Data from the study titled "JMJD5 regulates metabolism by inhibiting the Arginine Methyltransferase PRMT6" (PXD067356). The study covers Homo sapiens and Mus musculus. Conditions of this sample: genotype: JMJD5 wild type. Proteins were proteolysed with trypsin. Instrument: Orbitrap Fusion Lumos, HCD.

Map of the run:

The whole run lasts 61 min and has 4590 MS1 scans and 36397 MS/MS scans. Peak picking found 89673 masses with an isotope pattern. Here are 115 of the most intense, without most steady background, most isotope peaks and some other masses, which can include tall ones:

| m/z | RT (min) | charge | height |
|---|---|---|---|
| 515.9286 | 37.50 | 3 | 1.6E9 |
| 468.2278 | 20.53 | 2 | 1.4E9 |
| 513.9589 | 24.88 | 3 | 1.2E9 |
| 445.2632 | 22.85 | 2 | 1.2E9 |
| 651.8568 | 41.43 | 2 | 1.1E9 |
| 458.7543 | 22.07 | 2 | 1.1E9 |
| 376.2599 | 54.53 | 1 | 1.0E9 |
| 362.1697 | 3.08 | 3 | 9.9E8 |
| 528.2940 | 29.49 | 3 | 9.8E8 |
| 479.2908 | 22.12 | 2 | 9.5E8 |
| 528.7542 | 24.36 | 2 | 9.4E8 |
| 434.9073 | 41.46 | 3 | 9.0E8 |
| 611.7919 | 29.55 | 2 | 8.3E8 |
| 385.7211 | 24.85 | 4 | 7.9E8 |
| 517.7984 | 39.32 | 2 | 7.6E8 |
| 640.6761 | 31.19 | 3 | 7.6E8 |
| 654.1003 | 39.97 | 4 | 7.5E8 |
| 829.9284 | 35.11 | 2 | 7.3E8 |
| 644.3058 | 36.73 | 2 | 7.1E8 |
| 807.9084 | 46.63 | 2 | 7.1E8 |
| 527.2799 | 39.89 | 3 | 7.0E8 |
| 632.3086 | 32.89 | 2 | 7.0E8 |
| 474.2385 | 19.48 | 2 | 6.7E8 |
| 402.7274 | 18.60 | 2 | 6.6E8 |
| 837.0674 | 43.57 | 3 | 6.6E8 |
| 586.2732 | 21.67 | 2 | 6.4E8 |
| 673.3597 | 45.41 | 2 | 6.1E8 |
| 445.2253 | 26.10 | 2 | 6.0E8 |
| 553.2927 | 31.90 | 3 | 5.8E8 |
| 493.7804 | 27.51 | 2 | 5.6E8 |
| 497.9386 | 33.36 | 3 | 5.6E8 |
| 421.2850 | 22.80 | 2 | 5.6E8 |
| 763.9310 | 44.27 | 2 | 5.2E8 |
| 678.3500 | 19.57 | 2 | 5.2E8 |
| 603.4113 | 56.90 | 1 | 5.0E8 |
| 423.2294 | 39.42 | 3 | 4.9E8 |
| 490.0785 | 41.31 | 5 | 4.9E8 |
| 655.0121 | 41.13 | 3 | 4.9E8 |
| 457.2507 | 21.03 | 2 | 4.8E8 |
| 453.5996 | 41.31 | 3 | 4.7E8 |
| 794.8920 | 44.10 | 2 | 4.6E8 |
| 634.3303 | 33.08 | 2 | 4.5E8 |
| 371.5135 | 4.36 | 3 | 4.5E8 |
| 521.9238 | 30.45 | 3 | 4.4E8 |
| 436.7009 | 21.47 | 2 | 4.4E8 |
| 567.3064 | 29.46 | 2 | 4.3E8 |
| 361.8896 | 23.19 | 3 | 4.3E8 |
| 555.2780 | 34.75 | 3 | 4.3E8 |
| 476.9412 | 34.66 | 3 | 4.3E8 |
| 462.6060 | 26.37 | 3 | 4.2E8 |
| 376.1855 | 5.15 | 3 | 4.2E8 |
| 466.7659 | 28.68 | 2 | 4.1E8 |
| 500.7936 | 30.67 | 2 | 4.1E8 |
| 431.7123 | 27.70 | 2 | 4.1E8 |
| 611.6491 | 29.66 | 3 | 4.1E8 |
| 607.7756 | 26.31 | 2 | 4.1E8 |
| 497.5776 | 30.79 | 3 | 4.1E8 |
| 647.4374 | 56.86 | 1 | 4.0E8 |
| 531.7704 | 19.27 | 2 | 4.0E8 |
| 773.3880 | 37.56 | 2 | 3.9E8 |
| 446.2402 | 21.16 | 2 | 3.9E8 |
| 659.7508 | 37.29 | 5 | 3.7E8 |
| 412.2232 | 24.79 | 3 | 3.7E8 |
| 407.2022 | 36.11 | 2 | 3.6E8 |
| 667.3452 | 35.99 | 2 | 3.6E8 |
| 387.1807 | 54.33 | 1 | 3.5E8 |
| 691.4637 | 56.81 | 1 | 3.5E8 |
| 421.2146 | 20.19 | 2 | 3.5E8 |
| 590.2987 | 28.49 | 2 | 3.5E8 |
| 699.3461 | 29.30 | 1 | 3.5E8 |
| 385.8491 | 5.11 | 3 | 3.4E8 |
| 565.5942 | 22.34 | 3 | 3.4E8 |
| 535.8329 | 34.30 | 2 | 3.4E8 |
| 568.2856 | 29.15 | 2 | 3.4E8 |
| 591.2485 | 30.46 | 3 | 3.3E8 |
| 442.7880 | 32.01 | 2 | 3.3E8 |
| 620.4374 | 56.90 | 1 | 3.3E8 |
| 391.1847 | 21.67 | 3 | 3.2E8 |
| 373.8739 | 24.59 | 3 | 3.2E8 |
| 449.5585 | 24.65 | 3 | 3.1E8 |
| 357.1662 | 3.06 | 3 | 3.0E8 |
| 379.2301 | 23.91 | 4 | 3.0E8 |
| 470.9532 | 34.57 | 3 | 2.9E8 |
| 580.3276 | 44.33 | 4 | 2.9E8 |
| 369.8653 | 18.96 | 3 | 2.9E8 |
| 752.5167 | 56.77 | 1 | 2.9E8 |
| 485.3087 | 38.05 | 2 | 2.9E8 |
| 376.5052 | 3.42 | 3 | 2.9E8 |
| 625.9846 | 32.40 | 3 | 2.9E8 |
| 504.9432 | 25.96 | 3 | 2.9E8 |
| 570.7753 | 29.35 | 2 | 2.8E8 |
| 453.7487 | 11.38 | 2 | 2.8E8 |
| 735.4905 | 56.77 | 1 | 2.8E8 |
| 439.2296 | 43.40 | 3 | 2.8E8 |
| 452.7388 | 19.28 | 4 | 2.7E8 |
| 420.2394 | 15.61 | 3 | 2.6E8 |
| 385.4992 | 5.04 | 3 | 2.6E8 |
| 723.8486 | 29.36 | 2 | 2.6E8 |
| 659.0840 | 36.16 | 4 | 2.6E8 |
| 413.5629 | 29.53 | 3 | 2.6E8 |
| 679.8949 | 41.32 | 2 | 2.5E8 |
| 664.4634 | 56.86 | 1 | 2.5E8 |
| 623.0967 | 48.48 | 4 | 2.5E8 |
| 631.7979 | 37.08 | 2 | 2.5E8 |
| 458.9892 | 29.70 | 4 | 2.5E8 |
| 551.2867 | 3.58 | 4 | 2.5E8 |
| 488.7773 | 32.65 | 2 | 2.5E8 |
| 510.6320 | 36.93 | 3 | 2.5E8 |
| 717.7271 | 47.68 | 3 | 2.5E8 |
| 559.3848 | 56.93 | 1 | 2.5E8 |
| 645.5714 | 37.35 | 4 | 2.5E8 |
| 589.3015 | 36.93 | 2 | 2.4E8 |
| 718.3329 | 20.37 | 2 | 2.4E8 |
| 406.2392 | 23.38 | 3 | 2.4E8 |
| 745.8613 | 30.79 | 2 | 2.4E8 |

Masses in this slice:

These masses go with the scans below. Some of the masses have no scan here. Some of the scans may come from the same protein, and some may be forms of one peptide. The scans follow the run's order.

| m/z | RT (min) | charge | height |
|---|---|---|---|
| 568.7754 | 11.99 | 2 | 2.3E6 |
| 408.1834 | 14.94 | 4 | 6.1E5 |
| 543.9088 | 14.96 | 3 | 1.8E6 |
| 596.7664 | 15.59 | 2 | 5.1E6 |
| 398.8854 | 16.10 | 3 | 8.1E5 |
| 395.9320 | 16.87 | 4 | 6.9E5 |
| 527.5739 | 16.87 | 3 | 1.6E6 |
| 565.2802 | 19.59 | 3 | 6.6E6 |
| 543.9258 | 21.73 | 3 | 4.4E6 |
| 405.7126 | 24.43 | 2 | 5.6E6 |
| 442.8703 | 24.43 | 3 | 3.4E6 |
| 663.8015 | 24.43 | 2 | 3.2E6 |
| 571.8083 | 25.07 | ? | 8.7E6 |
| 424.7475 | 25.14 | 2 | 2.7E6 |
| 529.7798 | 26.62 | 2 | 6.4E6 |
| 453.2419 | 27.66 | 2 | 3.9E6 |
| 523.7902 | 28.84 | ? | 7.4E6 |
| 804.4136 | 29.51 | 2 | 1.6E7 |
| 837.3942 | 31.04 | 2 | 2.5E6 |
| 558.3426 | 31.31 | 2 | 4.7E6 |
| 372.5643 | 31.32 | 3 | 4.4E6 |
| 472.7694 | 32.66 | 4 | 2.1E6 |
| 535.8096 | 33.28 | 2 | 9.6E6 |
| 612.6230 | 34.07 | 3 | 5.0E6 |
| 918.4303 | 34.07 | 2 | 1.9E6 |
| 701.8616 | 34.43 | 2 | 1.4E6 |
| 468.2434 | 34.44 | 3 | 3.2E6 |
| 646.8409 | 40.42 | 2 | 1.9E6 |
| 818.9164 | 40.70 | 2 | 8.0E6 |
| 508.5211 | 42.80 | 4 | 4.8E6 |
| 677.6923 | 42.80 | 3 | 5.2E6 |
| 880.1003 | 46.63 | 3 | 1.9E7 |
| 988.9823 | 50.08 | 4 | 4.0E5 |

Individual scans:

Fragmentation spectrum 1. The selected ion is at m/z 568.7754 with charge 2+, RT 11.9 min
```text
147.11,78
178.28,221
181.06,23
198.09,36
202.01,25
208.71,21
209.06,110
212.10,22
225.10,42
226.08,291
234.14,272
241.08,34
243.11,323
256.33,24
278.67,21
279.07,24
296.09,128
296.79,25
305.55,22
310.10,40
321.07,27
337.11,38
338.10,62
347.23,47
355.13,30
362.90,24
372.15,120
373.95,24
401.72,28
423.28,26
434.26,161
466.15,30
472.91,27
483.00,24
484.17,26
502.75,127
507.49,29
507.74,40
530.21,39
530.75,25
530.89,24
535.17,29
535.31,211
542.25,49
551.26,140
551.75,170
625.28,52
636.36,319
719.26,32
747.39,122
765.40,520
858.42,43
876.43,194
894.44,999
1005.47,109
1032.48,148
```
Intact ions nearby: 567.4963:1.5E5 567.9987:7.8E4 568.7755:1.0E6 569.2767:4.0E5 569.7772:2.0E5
Candidate: NQEETTSISK 0.99
Peaks accounted for: 894.44 y8, 765.40 y7, 243.11 b2, 636.36 y6, 226.08 b2-NH3, 234.14 y2, 535.31 y5, 876.43 y8-H2O, 434.26 y4, 502.75 y9-H2O++, 747.39 y7-H2O, 372.15 b3, 1005.47 y9-NH3, 147.11 y1, 347.23 y3, 225.10 b2-H2O, 355.13 b3-NH3, 484.17 b4-NH3

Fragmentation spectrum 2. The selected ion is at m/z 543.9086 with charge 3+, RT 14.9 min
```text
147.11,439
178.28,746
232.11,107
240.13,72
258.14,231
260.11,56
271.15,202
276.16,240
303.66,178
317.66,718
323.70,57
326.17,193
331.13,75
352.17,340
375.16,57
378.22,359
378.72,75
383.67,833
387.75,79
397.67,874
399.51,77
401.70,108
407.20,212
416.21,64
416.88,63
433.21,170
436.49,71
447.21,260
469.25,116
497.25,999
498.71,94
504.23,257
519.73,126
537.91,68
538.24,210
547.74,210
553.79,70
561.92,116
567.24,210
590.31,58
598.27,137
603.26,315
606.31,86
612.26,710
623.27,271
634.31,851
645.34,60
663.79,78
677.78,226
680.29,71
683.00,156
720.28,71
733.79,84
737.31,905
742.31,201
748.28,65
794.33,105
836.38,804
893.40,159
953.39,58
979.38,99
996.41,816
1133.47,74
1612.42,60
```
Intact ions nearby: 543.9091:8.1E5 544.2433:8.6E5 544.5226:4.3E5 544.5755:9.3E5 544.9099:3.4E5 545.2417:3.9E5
Candidate: RNPEHC(+57.02)VNSEMEK 0.99
Peaks accounted for: 497.25 b4, 737.31 y6, 397.67 b6++, 634.31 b5, 996.41 y8, 836.38 y7, 317.66 b5++, 612.26 b10++, 147.11 y1, 603.26 b10-H2O++, 623.27 y5, 447.21 b7++, 504.23 b8++, 276.16 y2, 258.14 y2-H2O, 677.78 b11++, 407.20 y3, 547.74 b9++, 538.24 p-NH3+++, 567.24 y9++, 271.15 b2, 742.31 b12++, 893.40 b7, 469.25 a4, 794.33 b6, 979.38 y8-NH3, 498.71 y8++, 606.31 a5, 733.79 b12-NH3++, 331.13 NSE internal, 1133.47 y9, 720.28 y6-NH3, 680.29 y11++, 537.91 p-H2O+++, 260.11 y4-NH3++

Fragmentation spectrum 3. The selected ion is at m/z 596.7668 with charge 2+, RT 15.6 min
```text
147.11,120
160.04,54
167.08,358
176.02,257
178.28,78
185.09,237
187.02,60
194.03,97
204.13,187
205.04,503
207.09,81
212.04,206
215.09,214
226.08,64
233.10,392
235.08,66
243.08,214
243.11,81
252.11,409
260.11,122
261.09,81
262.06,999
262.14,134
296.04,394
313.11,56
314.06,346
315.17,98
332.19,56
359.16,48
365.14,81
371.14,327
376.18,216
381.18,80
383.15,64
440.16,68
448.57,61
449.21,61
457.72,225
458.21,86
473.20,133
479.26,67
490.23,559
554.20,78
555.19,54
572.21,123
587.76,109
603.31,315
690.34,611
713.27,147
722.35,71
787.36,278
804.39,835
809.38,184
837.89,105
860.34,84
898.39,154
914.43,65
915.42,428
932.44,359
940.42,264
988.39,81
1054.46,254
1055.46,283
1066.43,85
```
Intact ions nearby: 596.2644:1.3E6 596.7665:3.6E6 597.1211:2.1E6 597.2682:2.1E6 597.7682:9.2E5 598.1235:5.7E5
Candidate: EMQNSLNNDK 0.99
Peaks accounted for: 804.39 y7, 690.34 y6, 490.23 y4, 915.42 y8-NH3, 233.10 a2, 932.44 y8, 371.14 b3-H2O, 603.31 y5, 787.36 y7-NH3, 457.72 y8-H2O++, 376.18 y3, 243.08 b2-H2O, 262.14 y2, 473.20 y4-NH3, 572.21 b5-H2O, 260.11 MQ internal, 147.11 y1, 587.76 p-H2O++, 315.17 NSL internal, 458.21 y8-NH3++, 243.11 QN internal, 261.09 b2, 914.43 y8-H2O, 359.16 y3-NH3

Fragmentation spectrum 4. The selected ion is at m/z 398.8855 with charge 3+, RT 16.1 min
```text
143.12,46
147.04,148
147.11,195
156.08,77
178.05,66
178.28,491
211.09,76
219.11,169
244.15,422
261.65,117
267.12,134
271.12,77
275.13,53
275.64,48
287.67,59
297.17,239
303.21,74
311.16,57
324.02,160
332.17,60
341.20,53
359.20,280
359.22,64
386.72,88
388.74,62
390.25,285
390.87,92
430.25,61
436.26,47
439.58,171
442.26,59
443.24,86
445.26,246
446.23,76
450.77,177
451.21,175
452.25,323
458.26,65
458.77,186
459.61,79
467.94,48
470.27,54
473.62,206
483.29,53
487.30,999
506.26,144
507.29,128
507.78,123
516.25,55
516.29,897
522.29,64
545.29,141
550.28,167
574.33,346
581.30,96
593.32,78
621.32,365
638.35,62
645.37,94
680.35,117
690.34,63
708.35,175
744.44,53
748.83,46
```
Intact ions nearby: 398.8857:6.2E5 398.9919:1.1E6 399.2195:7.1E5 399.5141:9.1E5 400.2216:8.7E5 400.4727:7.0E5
Candidate: YMRVASPSRK 0.99
Peaks accounted for: 487.30 y4, 516.29 y9++, 244.15 y4++, 621.32 b5, 574.33 y5, 390.25 y3, 147.11 y1, 450.77 y8++, 451.21 b3, 708.35 b6, 550.28 b4, 267.12 a2, 507.29 y9-H2O++, 507.78 y9-NH3++, 680.35 a6, 645.37 y6, 593.32 a5, 303.21 y2, 458.26 MRVA internal, 522.29 a4, 690.34 b6-H2O, 287.67 y5++, 442.26 y8-NH3++, 311.16 b5++, 470.27 y4-NH3, 341.20 PSR internal, 744.44 y7, 275.64 b4++

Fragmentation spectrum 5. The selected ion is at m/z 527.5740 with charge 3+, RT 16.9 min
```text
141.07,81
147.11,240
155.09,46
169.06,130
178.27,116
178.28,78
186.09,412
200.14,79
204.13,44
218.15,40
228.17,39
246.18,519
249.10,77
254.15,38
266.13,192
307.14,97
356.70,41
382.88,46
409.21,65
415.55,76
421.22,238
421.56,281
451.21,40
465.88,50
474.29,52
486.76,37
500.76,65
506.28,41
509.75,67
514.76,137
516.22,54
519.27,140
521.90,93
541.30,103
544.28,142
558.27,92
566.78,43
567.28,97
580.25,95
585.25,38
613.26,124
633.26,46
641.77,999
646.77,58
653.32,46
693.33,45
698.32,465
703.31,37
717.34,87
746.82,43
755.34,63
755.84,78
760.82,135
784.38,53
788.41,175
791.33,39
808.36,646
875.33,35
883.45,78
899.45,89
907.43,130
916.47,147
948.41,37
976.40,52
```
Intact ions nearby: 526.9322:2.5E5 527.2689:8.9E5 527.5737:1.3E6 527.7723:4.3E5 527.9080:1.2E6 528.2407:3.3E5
Candidate: ANIGGHRSSC(+57.02)SFC(+57.02)K 0.99
Peaks accounted for: 641.77 y11++, 698.32 y12++, 186.09 b2, 147.11 y1, 169.06 b2-NH3, 613.26 y10++, 307.14 y2, 521.90 p-NH3+++, 755.84 y13++ M+1, 755.34 y13++, 516.22 y8++, 465.88 y12+++, 633.26 y11-NH3++, 746.82 y13-NH3++, 875.33 y7
Probably co-isolated: HQNAELDVK, charge 2, m/z 527.27; its peaks: 246.18 y2, 266.13 b2, 451.21 b4, 474.29 y4, 580.25 b5, 693.33 b6, 788.41 y7, 808.36 b7, 907.43 b8, 916.47 y8

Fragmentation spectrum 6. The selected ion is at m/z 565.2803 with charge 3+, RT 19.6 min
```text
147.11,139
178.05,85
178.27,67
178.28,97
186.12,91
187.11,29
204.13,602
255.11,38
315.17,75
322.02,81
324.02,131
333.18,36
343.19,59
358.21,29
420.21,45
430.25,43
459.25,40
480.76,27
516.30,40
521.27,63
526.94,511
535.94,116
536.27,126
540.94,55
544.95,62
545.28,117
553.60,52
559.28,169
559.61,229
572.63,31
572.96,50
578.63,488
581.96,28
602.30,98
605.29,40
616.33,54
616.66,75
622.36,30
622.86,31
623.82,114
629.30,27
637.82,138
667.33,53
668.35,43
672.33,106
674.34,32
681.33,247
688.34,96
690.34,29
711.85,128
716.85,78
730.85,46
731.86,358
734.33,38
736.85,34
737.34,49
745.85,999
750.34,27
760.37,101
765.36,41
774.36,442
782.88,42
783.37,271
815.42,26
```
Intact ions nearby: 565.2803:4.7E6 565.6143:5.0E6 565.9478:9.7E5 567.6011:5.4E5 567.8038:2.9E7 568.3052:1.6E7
Candidate: DRGVTRFQENASEGK 0.99
Peaks accounted for: 745.85 b13++, 204.13 y2, 526.94 y14+++, 774.36 b14++, 681.33 b12++, 559.61 p-NH3+++, 559.28 p-H2O+++, 147.11 y1, 637.82 b11++, 711.85 y13++, 536.27 b9-H2O++, 545.28 b9++, 672.33 b12-H2O++, 602.30 b10++, 186.12 y2-H2O, 315.17 y3-H2O, 343.19 b6++, 737.34 b13-NH3++, 420.21 y4, 668.35 b6-NH3, 765.36 b14-H2O++, 605.29 y6, 255.11 b2-NH3, 734.33 y7, 333.18 y3, 736.85 b13-H2O++, 674.34 y12-H2O++, 187.11 y2-NH3, 629.30 b11-NH3++, 480.76 b8++, 815.42 b7-NH3

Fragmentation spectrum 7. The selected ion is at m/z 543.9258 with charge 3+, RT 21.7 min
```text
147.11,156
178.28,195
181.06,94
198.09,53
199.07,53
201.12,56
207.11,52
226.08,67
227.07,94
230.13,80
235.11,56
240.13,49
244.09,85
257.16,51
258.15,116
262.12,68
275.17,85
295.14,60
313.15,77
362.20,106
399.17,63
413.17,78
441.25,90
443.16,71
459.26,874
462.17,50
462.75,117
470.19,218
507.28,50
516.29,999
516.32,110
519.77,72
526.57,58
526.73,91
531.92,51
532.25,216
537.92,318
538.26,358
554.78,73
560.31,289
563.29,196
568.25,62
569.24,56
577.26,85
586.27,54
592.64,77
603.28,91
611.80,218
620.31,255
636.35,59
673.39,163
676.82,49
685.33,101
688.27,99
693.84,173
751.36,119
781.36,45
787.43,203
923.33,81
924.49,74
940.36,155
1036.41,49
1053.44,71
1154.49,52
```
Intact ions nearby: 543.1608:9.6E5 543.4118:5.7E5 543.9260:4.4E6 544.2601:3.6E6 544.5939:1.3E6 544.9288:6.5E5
Candidate: QDFNSNHNLTPSQK 0.99
Peaks accounted for: 459.26 y4, 538.26 p-H2O+++ M+1, 537.92 p-H2O+++, 560.31 y5, 620.31 y11++, 611.80 y11-NH3++, 470.19 b8-H2O++, 787.43 y7, 563.29 y10++, 693.84 y12++, 673.39 y6, 147.11 y1, 940.36 b8-NH3, 751.36 y13++, 462.75 y8++, 258.15 y2-NH3, 362.20 y3, 685.33 y12-NH3++, 688.27 b6-H2O, 227.07 b2-NH3, 526.73 b9-H2O++, 441.25 y4-H2O, 577.26 b10-H2O++, 244.09 b2, 275.17 y2, 230.13 y4++, 413.17 b7-H2O++, 313.15 PSQ internal, 924.49 y8, 554.78 y10-NH3++, 519.77 y9++, 1053.44 b9-NH3, 262.12 FN internal, 226.08 b2-H2O, 295.14 PSQ-H2O internal, 1154.49 b10-NH3, 257.16 y2-H2O

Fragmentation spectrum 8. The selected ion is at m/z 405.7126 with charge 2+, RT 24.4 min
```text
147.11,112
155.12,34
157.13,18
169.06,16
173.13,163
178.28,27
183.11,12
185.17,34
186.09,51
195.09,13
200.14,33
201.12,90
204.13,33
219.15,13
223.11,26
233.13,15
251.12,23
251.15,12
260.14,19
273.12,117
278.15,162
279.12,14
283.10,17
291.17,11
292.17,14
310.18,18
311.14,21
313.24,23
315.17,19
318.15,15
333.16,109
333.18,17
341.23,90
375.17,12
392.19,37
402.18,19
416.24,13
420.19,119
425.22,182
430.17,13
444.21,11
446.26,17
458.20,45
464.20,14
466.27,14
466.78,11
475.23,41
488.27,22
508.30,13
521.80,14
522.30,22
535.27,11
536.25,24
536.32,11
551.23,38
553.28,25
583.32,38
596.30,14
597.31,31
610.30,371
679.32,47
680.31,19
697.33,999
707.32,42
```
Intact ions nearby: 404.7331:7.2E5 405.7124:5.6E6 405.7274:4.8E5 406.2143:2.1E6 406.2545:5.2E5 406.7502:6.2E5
Candidate: LSGQFMK 0.99
Peaks accounted for: 697.33 y6, 610.30 y5, 425.22 y3, 173.13 a2, 278.15 y2, 420.19 SGQF internal, 273.12 SGQ internal, 147.11 y1, 333.16 GQF internal, 201.12 b2, 186.09 GQ internal, 679.32 y6-H2O, 553.28 y4, 536.25 y4-NH3, 251.12 FM-CO internal, 260.14 y2-H2O, 680.31 y6-NH3, 464.20 GQFM internal, 279.12 FM internal, 183.11 b2-H2O, 535.27 y4-H2O

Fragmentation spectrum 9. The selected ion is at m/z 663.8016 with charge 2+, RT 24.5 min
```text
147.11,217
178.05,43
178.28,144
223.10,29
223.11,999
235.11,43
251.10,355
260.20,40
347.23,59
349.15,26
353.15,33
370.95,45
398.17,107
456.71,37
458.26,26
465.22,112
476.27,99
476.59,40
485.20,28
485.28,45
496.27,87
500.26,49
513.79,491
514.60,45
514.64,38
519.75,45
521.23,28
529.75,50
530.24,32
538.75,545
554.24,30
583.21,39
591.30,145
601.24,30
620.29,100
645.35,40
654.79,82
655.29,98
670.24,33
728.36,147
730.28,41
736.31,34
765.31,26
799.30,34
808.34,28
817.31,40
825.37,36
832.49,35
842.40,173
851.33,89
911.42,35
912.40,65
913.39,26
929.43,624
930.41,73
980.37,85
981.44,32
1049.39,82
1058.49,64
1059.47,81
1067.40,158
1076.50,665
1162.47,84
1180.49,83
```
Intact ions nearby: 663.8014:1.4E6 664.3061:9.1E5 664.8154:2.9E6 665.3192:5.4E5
Candidate: SYFSNHDESLK 0.99
Peaks accounted for: 223.11 a2, 1076.50 y9, 929.43 y8, 538.75 y9++, 251.10 b2, 147.11 y1, 842.40 y7, 1067.40 b9, 728.36 y6, 591.30 y5, 465.22 y8++, 398.17 b3, 620.29 y10++, 476.27 y4, 655.29 p-NH3++, 851.33 b7, 980.37 b8, 1162.47 b10-H2O, 1180.49 b10, 1049.39 b9-H2O, 654.79 p-H2O++, 1059.47 y9-NH3, 912.40 y8-NH3, 1058.49 y9-H2O, 347.23 y3, 529.75 y9-H2O++, 235.11 FS internal, 260.20 y2, 456.71 y8-NH3++, 825.37 y7-NH3, 911.42 y8-H2O, 736.31 b6, 530.24 y9-NH3++, 485.20 b4, 458.26 y4-H2O, 349.15 FSN internal

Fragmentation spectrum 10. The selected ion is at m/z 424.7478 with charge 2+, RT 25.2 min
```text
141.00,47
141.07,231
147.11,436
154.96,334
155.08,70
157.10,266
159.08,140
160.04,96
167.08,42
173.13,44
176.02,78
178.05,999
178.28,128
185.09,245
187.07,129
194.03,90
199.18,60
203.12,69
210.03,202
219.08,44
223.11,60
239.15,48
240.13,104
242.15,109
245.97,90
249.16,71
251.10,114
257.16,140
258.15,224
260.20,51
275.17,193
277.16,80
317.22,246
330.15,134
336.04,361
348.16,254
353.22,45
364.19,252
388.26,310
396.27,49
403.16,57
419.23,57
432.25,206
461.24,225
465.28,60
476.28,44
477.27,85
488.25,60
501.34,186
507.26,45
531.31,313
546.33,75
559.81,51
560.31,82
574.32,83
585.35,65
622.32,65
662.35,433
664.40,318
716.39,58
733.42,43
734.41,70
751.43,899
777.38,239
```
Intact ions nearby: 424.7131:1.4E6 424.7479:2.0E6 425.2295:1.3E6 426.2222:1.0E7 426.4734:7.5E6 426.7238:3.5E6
Candidate: PSYILQK 0.99
Peaks accounted for: 751.43 y6, 147.11 y1, 664.40 y5, 388.26 y3, 157.10 a2, 348.16 b3, 364.19 SYI internal, 185.09 b2, 461.24 b4, 258.15 y2-NH3, 275.17 y2, 501.34 y4, 257.16 y2-H2O, 330.15 b3-H2O, 477.27 SYIL internal, 574.32 b5, 546.33 a5, 734.41 y6-NH3, 733.42 y6-H2O, 167.08 b2-H2O

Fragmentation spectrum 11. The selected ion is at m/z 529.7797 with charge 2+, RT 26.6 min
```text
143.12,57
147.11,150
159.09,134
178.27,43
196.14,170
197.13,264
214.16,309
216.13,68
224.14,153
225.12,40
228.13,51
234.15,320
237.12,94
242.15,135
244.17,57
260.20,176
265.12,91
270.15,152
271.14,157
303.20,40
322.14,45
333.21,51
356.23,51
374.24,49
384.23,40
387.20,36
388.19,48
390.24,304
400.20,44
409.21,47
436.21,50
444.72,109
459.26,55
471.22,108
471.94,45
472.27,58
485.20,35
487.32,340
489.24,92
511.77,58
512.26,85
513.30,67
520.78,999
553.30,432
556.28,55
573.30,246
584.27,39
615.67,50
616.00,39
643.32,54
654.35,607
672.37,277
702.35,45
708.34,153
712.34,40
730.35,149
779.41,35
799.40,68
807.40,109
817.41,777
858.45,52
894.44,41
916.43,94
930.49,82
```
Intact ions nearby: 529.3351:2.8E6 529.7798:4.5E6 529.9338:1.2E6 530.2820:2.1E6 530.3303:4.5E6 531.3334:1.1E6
Candidate: QLYTYGVSK 0.99
Peaks accounted for: 520.78 p-H2O++, 817.41 y7, 654.35 y6, 553.30 y5, 234.15 y2, 214.16 a2, 390.24 y4, 708.34 b6-H2O, 224.14 b2-H2O, 147.11 y1, 242.15 b2, 807.40 b7-H2O, 237.12 YT-CO internal, 489.24 b4-NH3, 265.12 YT internal, 930.49 y8, 799.40 y7-H2O, 216.13 y2-H2O, 333.21 y3, 388.19 b3-NH3, 409.21 y7++, 322.14 TYG internal, 400.20 y7-H2O++, 894.44 b8-H2O, 225.12 b2-NH3, 387.20 b3-H2O, 485.20 YTYG internal
Probably co-isolated: GLDRSNSWVNTGGPK, charge 3, m/z 529.93; its peaks: 244.17 y2, 459.26 y5, 573.30 y6, 643.32 b6, 672.37 y7, 730.35 b7, 858.45 y8, 916.43 b8

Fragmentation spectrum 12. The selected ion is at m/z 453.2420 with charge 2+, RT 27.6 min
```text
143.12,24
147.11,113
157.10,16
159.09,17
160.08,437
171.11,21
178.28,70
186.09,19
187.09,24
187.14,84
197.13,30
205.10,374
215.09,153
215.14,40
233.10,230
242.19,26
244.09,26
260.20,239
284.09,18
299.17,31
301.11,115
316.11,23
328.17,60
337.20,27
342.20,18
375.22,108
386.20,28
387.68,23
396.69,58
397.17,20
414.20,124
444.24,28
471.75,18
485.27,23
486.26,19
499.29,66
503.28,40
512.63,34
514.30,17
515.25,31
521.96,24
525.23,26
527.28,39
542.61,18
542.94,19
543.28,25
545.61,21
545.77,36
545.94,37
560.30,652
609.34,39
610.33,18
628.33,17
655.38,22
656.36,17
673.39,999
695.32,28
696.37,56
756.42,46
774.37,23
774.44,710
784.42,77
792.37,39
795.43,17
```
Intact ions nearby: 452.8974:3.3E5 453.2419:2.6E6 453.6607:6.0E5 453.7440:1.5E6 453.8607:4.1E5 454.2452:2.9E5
Candidate: MTLGQDLK 0.99
Peaks accounted for: 673.39 y6, 774.44 y7, 560.30 y5, 205.10 a2, 260.20 y2, 233.10 b2, 215.09 b2-H2O, 414.20 LGQD internal, 301.11 GQD internal, 147.11 y1, 375.22 y3, 187.14 TL-CO internal, 328.17 b3-H2O, 756.42 y7-H2O, 215.14 TL internal, 503.28 y4, 299.17 LGQ internal, 197.13 TL-H2O internal, 444.24 p-H2O++, 337.20 y6++, 244.09 QD internal, 242.19 y2-H2O, 543.28 y5-NH3, 143.12 LG-CO internal, 485.27 y4-H2O, 655.38 y6-H2O, 171.11 LG internal, 186.09 GQ internal, 486.26 y4-NH3, 656.36 y6-NH3

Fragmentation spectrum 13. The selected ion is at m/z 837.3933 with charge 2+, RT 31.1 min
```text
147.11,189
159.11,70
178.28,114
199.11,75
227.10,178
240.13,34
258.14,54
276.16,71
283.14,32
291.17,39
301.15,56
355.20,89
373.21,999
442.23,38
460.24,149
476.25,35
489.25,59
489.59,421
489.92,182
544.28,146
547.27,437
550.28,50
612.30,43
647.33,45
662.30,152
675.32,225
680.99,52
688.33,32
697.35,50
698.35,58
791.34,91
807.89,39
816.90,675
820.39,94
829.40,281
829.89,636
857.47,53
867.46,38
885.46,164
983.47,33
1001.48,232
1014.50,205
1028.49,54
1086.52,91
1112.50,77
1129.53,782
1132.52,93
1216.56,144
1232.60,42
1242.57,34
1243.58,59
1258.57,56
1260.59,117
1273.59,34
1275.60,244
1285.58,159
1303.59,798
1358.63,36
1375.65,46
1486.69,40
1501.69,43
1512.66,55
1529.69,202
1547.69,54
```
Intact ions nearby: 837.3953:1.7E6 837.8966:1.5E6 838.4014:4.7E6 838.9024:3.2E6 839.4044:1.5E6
Candidate: SVSSANTC(+57.02)GIFSTASGK 0.90
Peaks accounted for: 147.11 y1, 159.11 a2, 697.35 y7, 550.28 y6, 291.17 y3, 867.46 y9, 1242.57 y12

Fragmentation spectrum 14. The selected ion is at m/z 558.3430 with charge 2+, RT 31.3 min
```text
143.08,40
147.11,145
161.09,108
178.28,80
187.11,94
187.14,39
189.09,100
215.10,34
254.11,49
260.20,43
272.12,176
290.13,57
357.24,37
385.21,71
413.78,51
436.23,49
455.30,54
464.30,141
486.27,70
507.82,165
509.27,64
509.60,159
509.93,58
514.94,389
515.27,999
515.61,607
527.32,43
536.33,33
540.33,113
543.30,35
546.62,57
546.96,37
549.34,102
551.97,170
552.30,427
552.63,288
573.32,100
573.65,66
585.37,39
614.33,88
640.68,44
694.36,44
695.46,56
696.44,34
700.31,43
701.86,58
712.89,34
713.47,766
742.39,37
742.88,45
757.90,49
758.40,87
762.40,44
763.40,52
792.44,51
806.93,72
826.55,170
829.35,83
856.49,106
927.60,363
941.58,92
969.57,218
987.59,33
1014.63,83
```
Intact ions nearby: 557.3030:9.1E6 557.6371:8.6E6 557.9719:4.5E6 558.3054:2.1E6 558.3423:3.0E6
Candidate: TSTLPRISLK 0.99
Peaks accounted for: 713.47 y6, 927.60 y8, 969.57 b9, 272.12 b3-H2O, 826.55 y7, 507.82 y9++, 147.11 y1, 464.30 y8++, 161.09 a2, 856.49 b8, 549.34 p-H2O++, 189.09 b2, 941.58 a9, 1014.63 y9, 385.21 b4-H2O, 290.13 b3, 695.46 y6-H2O, 455.30 y8-H2O++, 413.78 y7++, 260.20 y2, 357.24 y6++, 696.44 y6-NH3

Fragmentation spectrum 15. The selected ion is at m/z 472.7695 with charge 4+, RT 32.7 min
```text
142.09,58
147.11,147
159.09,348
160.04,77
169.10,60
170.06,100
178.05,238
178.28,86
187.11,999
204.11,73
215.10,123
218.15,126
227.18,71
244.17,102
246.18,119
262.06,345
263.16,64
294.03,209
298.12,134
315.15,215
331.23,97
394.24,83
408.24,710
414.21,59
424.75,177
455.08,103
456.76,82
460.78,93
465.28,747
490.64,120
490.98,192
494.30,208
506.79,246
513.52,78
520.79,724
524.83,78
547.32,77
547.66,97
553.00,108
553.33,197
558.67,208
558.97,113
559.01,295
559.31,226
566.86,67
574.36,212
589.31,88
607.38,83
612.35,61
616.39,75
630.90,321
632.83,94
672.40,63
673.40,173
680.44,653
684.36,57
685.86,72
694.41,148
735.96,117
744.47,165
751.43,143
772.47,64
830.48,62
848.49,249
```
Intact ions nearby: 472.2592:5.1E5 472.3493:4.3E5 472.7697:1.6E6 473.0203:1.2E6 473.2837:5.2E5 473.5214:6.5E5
Candidate: QRQRVFPQPGSLYLAK 0.99
Peaks accounted for: 520.79 b8++, 408.24 b6++, 848.49 y8, 494.30 y4, 424.75 y8++, 694.41 y6, 147.11 y1, 751.43 y7, 218.15 y2, 331.23 y3, 632.83 b11-NH3++, 589.31 b10-NH3++, 607.38 y5, 456.76 b7++, 830.48 y8-H2O

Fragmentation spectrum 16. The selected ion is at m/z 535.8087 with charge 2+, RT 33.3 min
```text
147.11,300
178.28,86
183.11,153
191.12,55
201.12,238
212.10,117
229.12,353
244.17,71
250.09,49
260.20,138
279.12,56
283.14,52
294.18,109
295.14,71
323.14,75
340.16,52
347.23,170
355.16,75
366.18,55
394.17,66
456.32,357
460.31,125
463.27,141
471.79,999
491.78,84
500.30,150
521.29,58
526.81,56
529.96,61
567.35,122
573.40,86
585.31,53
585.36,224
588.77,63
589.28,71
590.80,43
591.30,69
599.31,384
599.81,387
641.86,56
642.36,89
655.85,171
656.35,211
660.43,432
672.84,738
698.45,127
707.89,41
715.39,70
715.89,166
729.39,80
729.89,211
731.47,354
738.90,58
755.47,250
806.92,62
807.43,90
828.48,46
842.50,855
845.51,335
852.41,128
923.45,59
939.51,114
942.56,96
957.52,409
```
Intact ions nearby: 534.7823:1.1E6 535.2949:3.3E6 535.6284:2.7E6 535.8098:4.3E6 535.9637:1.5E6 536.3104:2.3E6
Candidate: LDSGIEPVLK 0.99
Peaks accounted for: 842.50 y8, 957.52 y9, 456.32 y4, 229.12 b2, 147.11 y1, 755.47 y7, 201.12 a2, 585.36 y5, 260.20 y2, 698.45 y6, 567.35 y5-H2O, 939.51 y9-H2O, 355.16 b4-H2O, 526.81 p-H2O++

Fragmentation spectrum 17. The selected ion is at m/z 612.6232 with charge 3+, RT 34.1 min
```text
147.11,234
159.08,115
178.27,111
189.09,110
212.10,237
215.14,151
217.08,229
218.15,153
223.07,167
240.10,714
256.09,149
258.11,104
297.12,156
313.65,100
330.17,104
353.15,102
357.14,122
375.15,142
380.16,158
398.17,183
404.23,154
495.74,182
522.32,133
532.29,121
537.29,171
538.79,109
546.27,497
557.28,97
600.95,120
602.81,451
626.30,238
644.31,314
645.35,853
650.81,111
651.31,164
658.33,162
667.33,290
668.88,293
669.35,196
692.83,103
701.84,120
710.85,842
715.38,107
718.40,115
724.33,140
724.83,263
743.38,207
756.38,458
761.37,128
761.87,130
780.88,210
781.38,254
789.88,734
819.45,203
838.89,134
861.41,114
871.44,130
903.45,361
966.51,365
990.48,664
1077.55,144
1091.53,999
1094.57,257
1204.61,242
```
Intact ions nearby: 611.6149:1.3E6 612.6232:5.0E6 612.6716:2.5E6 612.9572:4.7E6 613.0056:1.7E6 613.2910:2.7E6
Candidate: EQGTSEITSFSHQWAK 0.99
Peaks accounted for: 1091.53 y9, 710.85 y12++, 789.88 y14++, 240.10 b2-H2O, 990.48 y8, 546.27 y9++, 756.38 y6, 602.81 y10++, 903.45 y7, 667.33 y11++, 781.38 y14-NH3++, 1204.61 y10, 147.11 y1, 217.08 SE internal, 780.88 y14-H2O++, 669.35 y5, 398.17 b4-H2O, 495.74 y8++, 658.33 y11-H2O++, 297.12 b3-H2O, 404.23 y3, 218.15 y2, 215.14 IT internal, 375.15 GTSE internal, 761.87 y13++ M+1, 761.37 y13++, 532.29 y4, 701.84 y12-H2O++, 159.08 GT internal, 189.09 TS internal, 330.17 SEI internal, 258.11 b2

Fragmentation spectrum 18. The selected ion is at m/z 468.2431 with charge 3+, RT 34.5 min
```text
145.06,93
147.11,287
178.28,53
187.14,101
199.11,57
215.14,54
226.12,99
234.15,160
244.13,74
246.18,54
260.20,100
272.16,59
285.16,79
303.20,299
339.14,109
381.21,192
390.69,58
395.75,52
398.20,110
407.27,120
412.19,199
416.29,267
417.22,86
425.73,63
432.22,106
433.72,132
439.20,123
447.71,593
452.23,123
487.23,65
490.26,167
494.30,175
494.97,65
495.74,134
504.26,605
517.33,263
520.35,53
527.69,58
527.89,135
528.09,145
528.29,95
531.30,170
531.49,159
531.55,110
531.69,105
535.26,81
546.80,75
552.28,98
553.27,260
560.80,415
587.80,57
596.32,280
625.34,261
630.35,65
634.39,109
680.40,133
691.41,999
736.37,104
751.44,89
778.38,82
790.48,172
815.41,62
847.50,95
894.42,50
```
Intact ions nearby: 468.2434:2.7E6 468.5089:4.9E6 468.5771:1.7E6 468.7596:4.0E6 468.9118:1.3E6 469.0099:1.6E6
Candidate: NSHITPQMLFSK 0.99
Peaks accounted for: 147.11 y1, 625.34 y5, 553.27 b5, 381.21 y3, 494.30 y4, 234.15 y2, 452.23 b4, 339.14 b3, 736.37 y6-NH3, 417.22 y7-NH3++, 778.38 b7, 535.26 b5-H2O, 425.73 y7++

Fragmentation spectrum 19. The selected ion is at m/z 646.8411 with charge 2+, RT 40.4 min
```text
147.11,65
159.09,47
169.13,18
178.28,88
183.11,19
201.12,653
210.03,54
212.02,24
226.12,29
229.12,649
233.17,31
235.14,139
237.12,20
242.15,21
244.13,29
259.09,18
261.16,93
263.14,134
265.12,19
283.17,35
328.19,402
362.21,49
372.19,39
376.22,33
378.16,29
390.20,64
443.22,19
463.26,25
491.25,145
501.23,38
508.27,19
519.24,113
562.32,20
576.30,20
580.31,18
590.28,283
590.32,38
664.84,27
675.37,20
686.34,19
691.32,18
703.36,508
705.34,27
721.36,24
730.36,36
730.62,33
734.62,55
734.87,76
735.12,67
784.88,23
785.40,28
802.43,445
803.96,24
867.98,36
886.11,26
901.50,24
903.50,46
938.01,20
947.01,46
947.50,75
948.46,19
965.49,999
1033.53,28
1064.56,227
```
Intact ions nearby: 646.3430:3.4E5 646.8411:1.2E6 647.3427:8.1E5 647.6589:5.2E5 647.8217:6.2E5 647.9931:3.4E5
Candidate: DLVYVLAEENK 0.99
Peaks accounted for: 965.49 y8, 201.12 a2, 229.12 b2, 703.36 y6, 802.43 y7, 328.19 b3, 590.28 y5, 1064.56 y9, 491.25 b4, 235.14 VY-CO internal, 263.14 VY internal, 519.24 y4, 261.16 y2, 147.11 y1, 390.20 y3, 362.21 VYV internal, 372.19 y3-H2O, 590.32 b5, 501.23 y4-H2O, 376.22 LVY internal, 244.13 y2-NH3, 785.40 y7-NH3, 463.26 a4, 562.32 a5, 948.46 y8-NH3, 443.22 LAEE internal, 686.34 y6-NH3, 259.09 EE internal

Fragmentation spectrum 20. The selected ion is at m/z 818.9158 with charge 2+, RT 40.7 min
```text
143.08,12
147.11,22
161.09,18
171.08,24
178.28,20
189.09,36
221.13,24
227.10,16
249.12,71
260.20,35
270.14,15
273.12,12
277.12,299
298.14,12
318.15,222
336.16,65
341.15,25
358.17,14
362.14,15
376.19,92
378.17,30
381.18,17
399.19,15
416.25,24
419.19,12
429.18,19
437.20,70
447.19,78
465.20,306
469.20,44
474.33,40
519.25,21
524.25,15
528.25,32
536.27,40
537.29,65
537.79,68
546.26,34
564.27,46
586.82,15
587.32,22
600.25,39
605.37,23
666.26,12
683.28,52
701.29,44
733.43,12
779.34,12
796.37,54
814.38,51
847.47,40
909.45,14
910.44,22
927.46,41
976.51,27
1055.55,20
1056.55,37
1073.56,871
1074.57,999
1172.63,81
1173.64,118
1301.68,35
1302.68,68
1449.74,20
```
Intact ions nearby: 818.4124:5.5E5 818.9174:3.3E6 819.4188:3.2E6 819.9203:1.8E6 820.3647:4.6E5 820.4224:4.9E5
Candidate: STFEVPENQMTILK 0.99
Peaks accounted for: 1074.57 y9 M+1, 1073.56 y9, 465.20 b4, 277.12 FE internal, 318.15 b3-H2O, 1173.64 y10 M+1, 376.19 FEV internal, 1172.63 y10, 447.19 b4-H2O, 249.12 TF internal, 437.20 a4, 537.79 y9++ M+1, 336.16 b3, 537.29 y9++, 564.27 b5, 701.29 PENQMT internal, 469.20 PENQ internal, 536.27 a5, 847.47 y7, 474.33 y4, 600.25 PENQM internal, 1056.55 y9-NH3, 189.09 b2, 260.20 y2, 1301.68 y11, 546.26 b5-H2O, 378.17 TFE internal, 976.51 y8, 341.15 PEN internal, 171.08 b2-H2O, 221.13 TF-CO internal, 605.37 y5, 147.11 y1, 587.32 y10++ M+1, 1055.55 y9-H2O, 161.09 a2, 227.10 PE internal, 586.82 y10++, 358.17 FEV-H2O internal, 733.43 y6

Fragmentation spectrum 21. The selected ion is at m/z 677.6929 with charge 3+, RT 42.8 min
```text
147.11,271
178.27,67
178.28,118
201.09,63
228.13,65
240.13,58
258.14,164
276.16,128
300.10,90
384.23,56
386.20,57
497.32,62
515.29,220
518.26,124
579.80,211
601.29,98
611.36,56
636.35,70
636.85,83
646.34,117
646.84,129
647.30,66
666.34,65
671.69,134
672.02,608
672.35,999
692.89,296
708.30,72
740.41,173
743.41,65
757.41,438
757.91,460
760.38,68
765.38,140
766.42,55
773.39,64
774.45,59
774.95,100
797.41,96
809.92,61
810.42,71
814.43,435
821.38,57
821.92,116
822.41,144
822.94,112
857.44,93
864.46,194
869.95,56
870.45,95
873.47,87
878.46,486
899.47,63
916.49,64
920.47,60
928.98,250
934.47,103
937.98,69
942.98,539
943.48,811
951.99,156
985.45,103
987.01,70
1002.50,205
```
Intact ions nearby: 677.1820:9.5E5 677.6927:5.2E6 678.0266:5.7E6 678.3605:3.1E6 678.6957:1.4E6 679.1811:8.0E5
Candidate: RNLLNEFDRIIENQEK 0.99
Peaks accounted for: 672.35 p-NH3+++ M+1, 943.48 b15++ M+1, 672.02 p-NH3+++, 942.98 b15++, 878.46 b14++, 757.91 b12++ M+1, 757.41 b12++, 814.43 b13++, 692.89 b11++, 147.11 y1, 928.98 y15-H2O++, 515.29 y8++, 579.80 b9++, 1002.50 b8, 740.41 b6, 258.14 y2-H2O, 671.69 p-H2O+++, 646.84 y10++ M+1, 276.16 y2, 518.26 y4, 646.34 y10++, 934.47 b15-NH3++, 870.45 b7-NH3, 873.47 y7, 636.85 b10++ M+1, 636.35 b10++, 937.98 y15++, 760.38 y6, 647.30 y5, 228.13 NL internal, 497.32 b4, 386.20 y3-H2O, 869.95 b14-NH3++, 384.23 b3, 611.36 b5

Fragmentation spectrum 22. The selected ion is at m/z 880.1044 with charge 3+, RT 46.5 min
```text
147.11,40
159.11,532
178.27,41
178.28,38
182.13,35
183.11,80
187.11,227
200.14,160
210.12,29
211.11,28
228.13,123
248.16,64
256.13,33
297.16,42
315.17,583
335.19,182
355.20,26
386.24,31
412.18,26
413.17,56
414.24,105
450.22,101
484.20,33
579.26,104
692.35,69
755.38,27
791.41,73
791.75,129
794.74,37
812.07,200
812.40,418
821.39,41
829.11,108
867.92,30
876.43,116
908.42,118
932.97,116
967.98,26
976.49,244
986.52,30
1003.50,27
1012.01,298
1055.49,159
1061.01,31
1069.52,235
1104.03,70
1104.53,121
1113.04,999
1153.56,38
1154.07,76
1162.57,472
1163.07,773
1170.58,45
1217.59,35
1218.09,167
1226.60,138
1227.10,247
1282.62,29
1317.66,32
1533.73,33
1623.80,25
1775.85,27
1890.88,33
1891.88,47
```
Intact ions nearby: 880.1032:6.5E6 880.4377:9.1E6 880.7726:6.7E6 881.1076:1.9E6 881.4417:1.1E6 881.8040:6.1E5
Candidate: SVQVSDASLQNARQVFSEIEDSTK 0.99
Peaks accounted for: 1113.04 y20++, 1163.07 y21++ M+1, 315.17 b3, 159.11 a2, 1162.57 y21++, 812.40 y14++, 1012.01 y18++, 1227.10 y22++ M+1, 976.49 y17++, 1069.52 y19++, 187.11 b2, 335.19 y3, 1218.09 y22-NH3++, 200.14 VQ-CO internal, 1055.49 y9, 1226.60 y22++, 228.13 VQ internal, 1104.53 y20-NH3++, 908.42 y8, 932.97 y16++, 876.43 y15++, 414.24 b4, 579.26 y5, 450.22 y4, 1154.07 y21-NH3++, 1104.03 y20-H2O++, 692.35 y6, 248.16 y2, 297.16 b3-H2O, 821.39 y7, 147.11 y1, 1153.56 y21-H2O++, 1217.59 y22-H2O++, 1061.01 y19-NH3++, 386.24 a4, 867.92 y15-NH3++, 1282.62 y11, 755.38 y13++, 1003.50 y18-NH3++, 967.98 y17-NH3++, 1623.80 y14

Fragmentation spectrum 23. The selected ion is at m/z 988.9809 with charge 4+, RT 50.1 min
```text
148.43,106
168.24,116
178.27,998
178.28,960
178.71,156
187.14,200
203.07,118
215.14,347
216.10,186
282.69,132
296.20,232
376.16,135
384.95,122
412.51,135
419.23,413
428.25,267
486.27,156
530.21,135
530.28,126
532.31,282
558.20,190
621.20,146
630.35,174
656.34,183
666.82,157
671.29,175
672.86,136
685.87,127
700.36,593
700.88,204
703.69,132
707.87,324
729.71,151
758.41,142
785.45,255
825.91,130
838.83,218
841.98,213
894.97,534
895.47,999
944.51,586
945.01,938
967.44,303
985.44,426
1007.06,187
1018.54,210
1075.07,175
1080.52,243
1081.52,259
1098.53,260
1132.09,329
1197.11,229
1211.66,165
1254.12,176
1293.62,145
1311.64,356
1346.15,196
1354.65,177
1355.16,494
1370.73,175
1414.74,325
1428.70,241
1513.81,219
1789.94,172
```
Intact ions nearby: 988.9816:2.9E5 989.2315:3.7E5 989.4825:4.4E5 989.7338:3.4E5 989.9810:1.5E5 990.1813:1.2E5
Candidate: ITVNPDSEELFSDNENNFVFQVANERNNLALGNTK 0.90
Peaks accounted for: 895.47 y16++ M+1, 944.51 y9, 894.97 y16++, 1355.16 y24++ M+1, 985.44 b9, 419.23 y4, 215.14 b2, 1132.09 y20++, 1414.74 y13, 707.87 y13++, 967.44 b9-H2O, 532.31 y5, 428.25 b4, 1098.53 b10, 1081.52 b10-H2O M+1, 1080.52 b10-H2O, 296.20 b3-H2O, 1513.81 y14, 187.14 a2, 1346.15 y24-NH3++, 558.20 PDSEE internal, 1354.65 y24++, 671.29 PDSEEL internal, 1075.07 y19++, 376.16 NNF internal

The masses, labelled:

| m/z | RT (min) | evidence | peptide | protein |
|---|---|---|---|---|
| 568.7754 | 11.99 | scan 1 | NQEETTSISK | BRCA2 |
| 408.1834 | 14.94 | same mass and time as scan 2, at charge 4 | RNPEHC(+57.02)VNSEMEK | BRCA2 |
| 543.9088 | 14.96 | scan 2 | RNPEHC(+57.02)VNSEMEK | BRCA2 |
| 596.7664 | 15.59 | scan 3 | EMQNSLNNDK | BRCA2 |
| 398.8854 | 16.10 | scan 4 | YMRVASPSRK | BRCA2 |
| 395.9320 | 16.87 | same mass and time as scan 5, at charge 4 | ANIGGHRSSC(+57.02)SFC(+57.02)K | RBM6 |
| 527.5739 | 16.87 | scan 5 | ANIGGHRSSC(+57.02)SFC(+57.02)K | RBM6 |
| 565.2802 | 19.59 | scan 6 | DRGVTRFQENASEGK | RBM6 |
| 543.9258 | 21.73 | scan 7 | QDFNSNHNLTPSQK | BRCA2 |
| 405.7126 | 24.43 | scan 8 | LSGQFMK | BRCA2 |
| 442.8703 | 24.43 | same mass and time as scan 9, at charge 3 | SYFSNHDESLK | BRCA2 |
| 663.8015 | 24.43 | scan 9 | SYFSNHDESLK | BRCA2 |
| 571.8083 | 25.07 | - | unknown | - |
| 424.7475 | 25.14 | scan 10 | PSYILQK | BRCA2 |
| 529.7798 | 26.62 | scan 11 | QLYTYGVSK | BRCA2 |
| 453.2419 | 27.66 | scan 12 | MTLGQDLK | BRCA2 |
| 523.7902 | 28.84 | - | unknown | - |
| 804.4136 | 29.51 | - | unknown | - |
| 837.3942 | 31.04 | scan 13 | SVSSANTC(+57.02)GIFSTASGK | BRCA2 |
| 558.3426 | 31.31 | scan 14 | TSTLPRISLK | BRCA2 |
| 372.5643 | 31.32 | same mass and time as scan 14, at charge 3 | TSTLPRISLK | BRCA2 |
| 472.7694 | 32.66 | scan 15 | QRQRVFPQPGSLYLAK | BRCA2 |
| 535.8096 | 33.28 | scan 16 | LDSGIEPVLK | BRCA2 |
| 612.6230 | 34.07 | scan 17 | EQGTSEITSFSHQWAK | BRCA2 |
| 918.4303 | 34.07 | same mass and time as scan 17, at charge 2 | EQGTSEITSFSHQWAK | BRCA2 |
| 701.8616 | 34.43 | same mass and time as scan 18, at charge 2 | NSHITPQMLFSK | BRCA2 |
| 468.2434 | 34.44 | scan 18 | NSHITPQMLFSK | BRCA2 |
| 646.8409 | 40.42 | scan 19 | DLVYVLAEENK | BRCA2 |
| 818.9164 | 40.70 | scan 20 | STFEVPENQMTILK | BRCA2 |
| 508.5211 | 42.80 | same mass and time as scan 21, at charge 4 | RNLLNEFDRIIENQEK | BRCA2 |
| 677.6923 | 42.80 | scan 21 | RNLLNEFDRIIENQEK | BRCA2 |
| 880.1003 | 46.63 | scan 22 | SVQVSDASLQNARQVFSEIEDSTK | BRCA2 |
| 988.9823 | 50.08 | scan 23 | ITVNPDSEELFSDNENNFVFQVANERNNLALGNTK | BRCA2 |

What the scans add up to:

- Scans 1, 2, 3, 4, 7, 8, 9, 10, 11, 12, 13, 14, 15, 16, 17, 18, 19, 20, 21, 22 and 23: 21 peptides of Breast cancer type 2 susceptibility protein (BRCA2, P51587). These scans cover residues 231-241, 839-848, 863-907, 946-956, 965-972, 1083-1108, 1133-1153, 1368-1374, 1550-1565, 1593-1602, 1768-1777, 1968-2008, 2112-2124, 2287-2302, 2499-2524 and 2539-2547 of its 3418 residues.
- Scans 5 and 6: 2 peptides of RNA-binding protein 6 (RBM6, P78332). These scans cover residues 547-560 and 857-871 of its 1123 residues.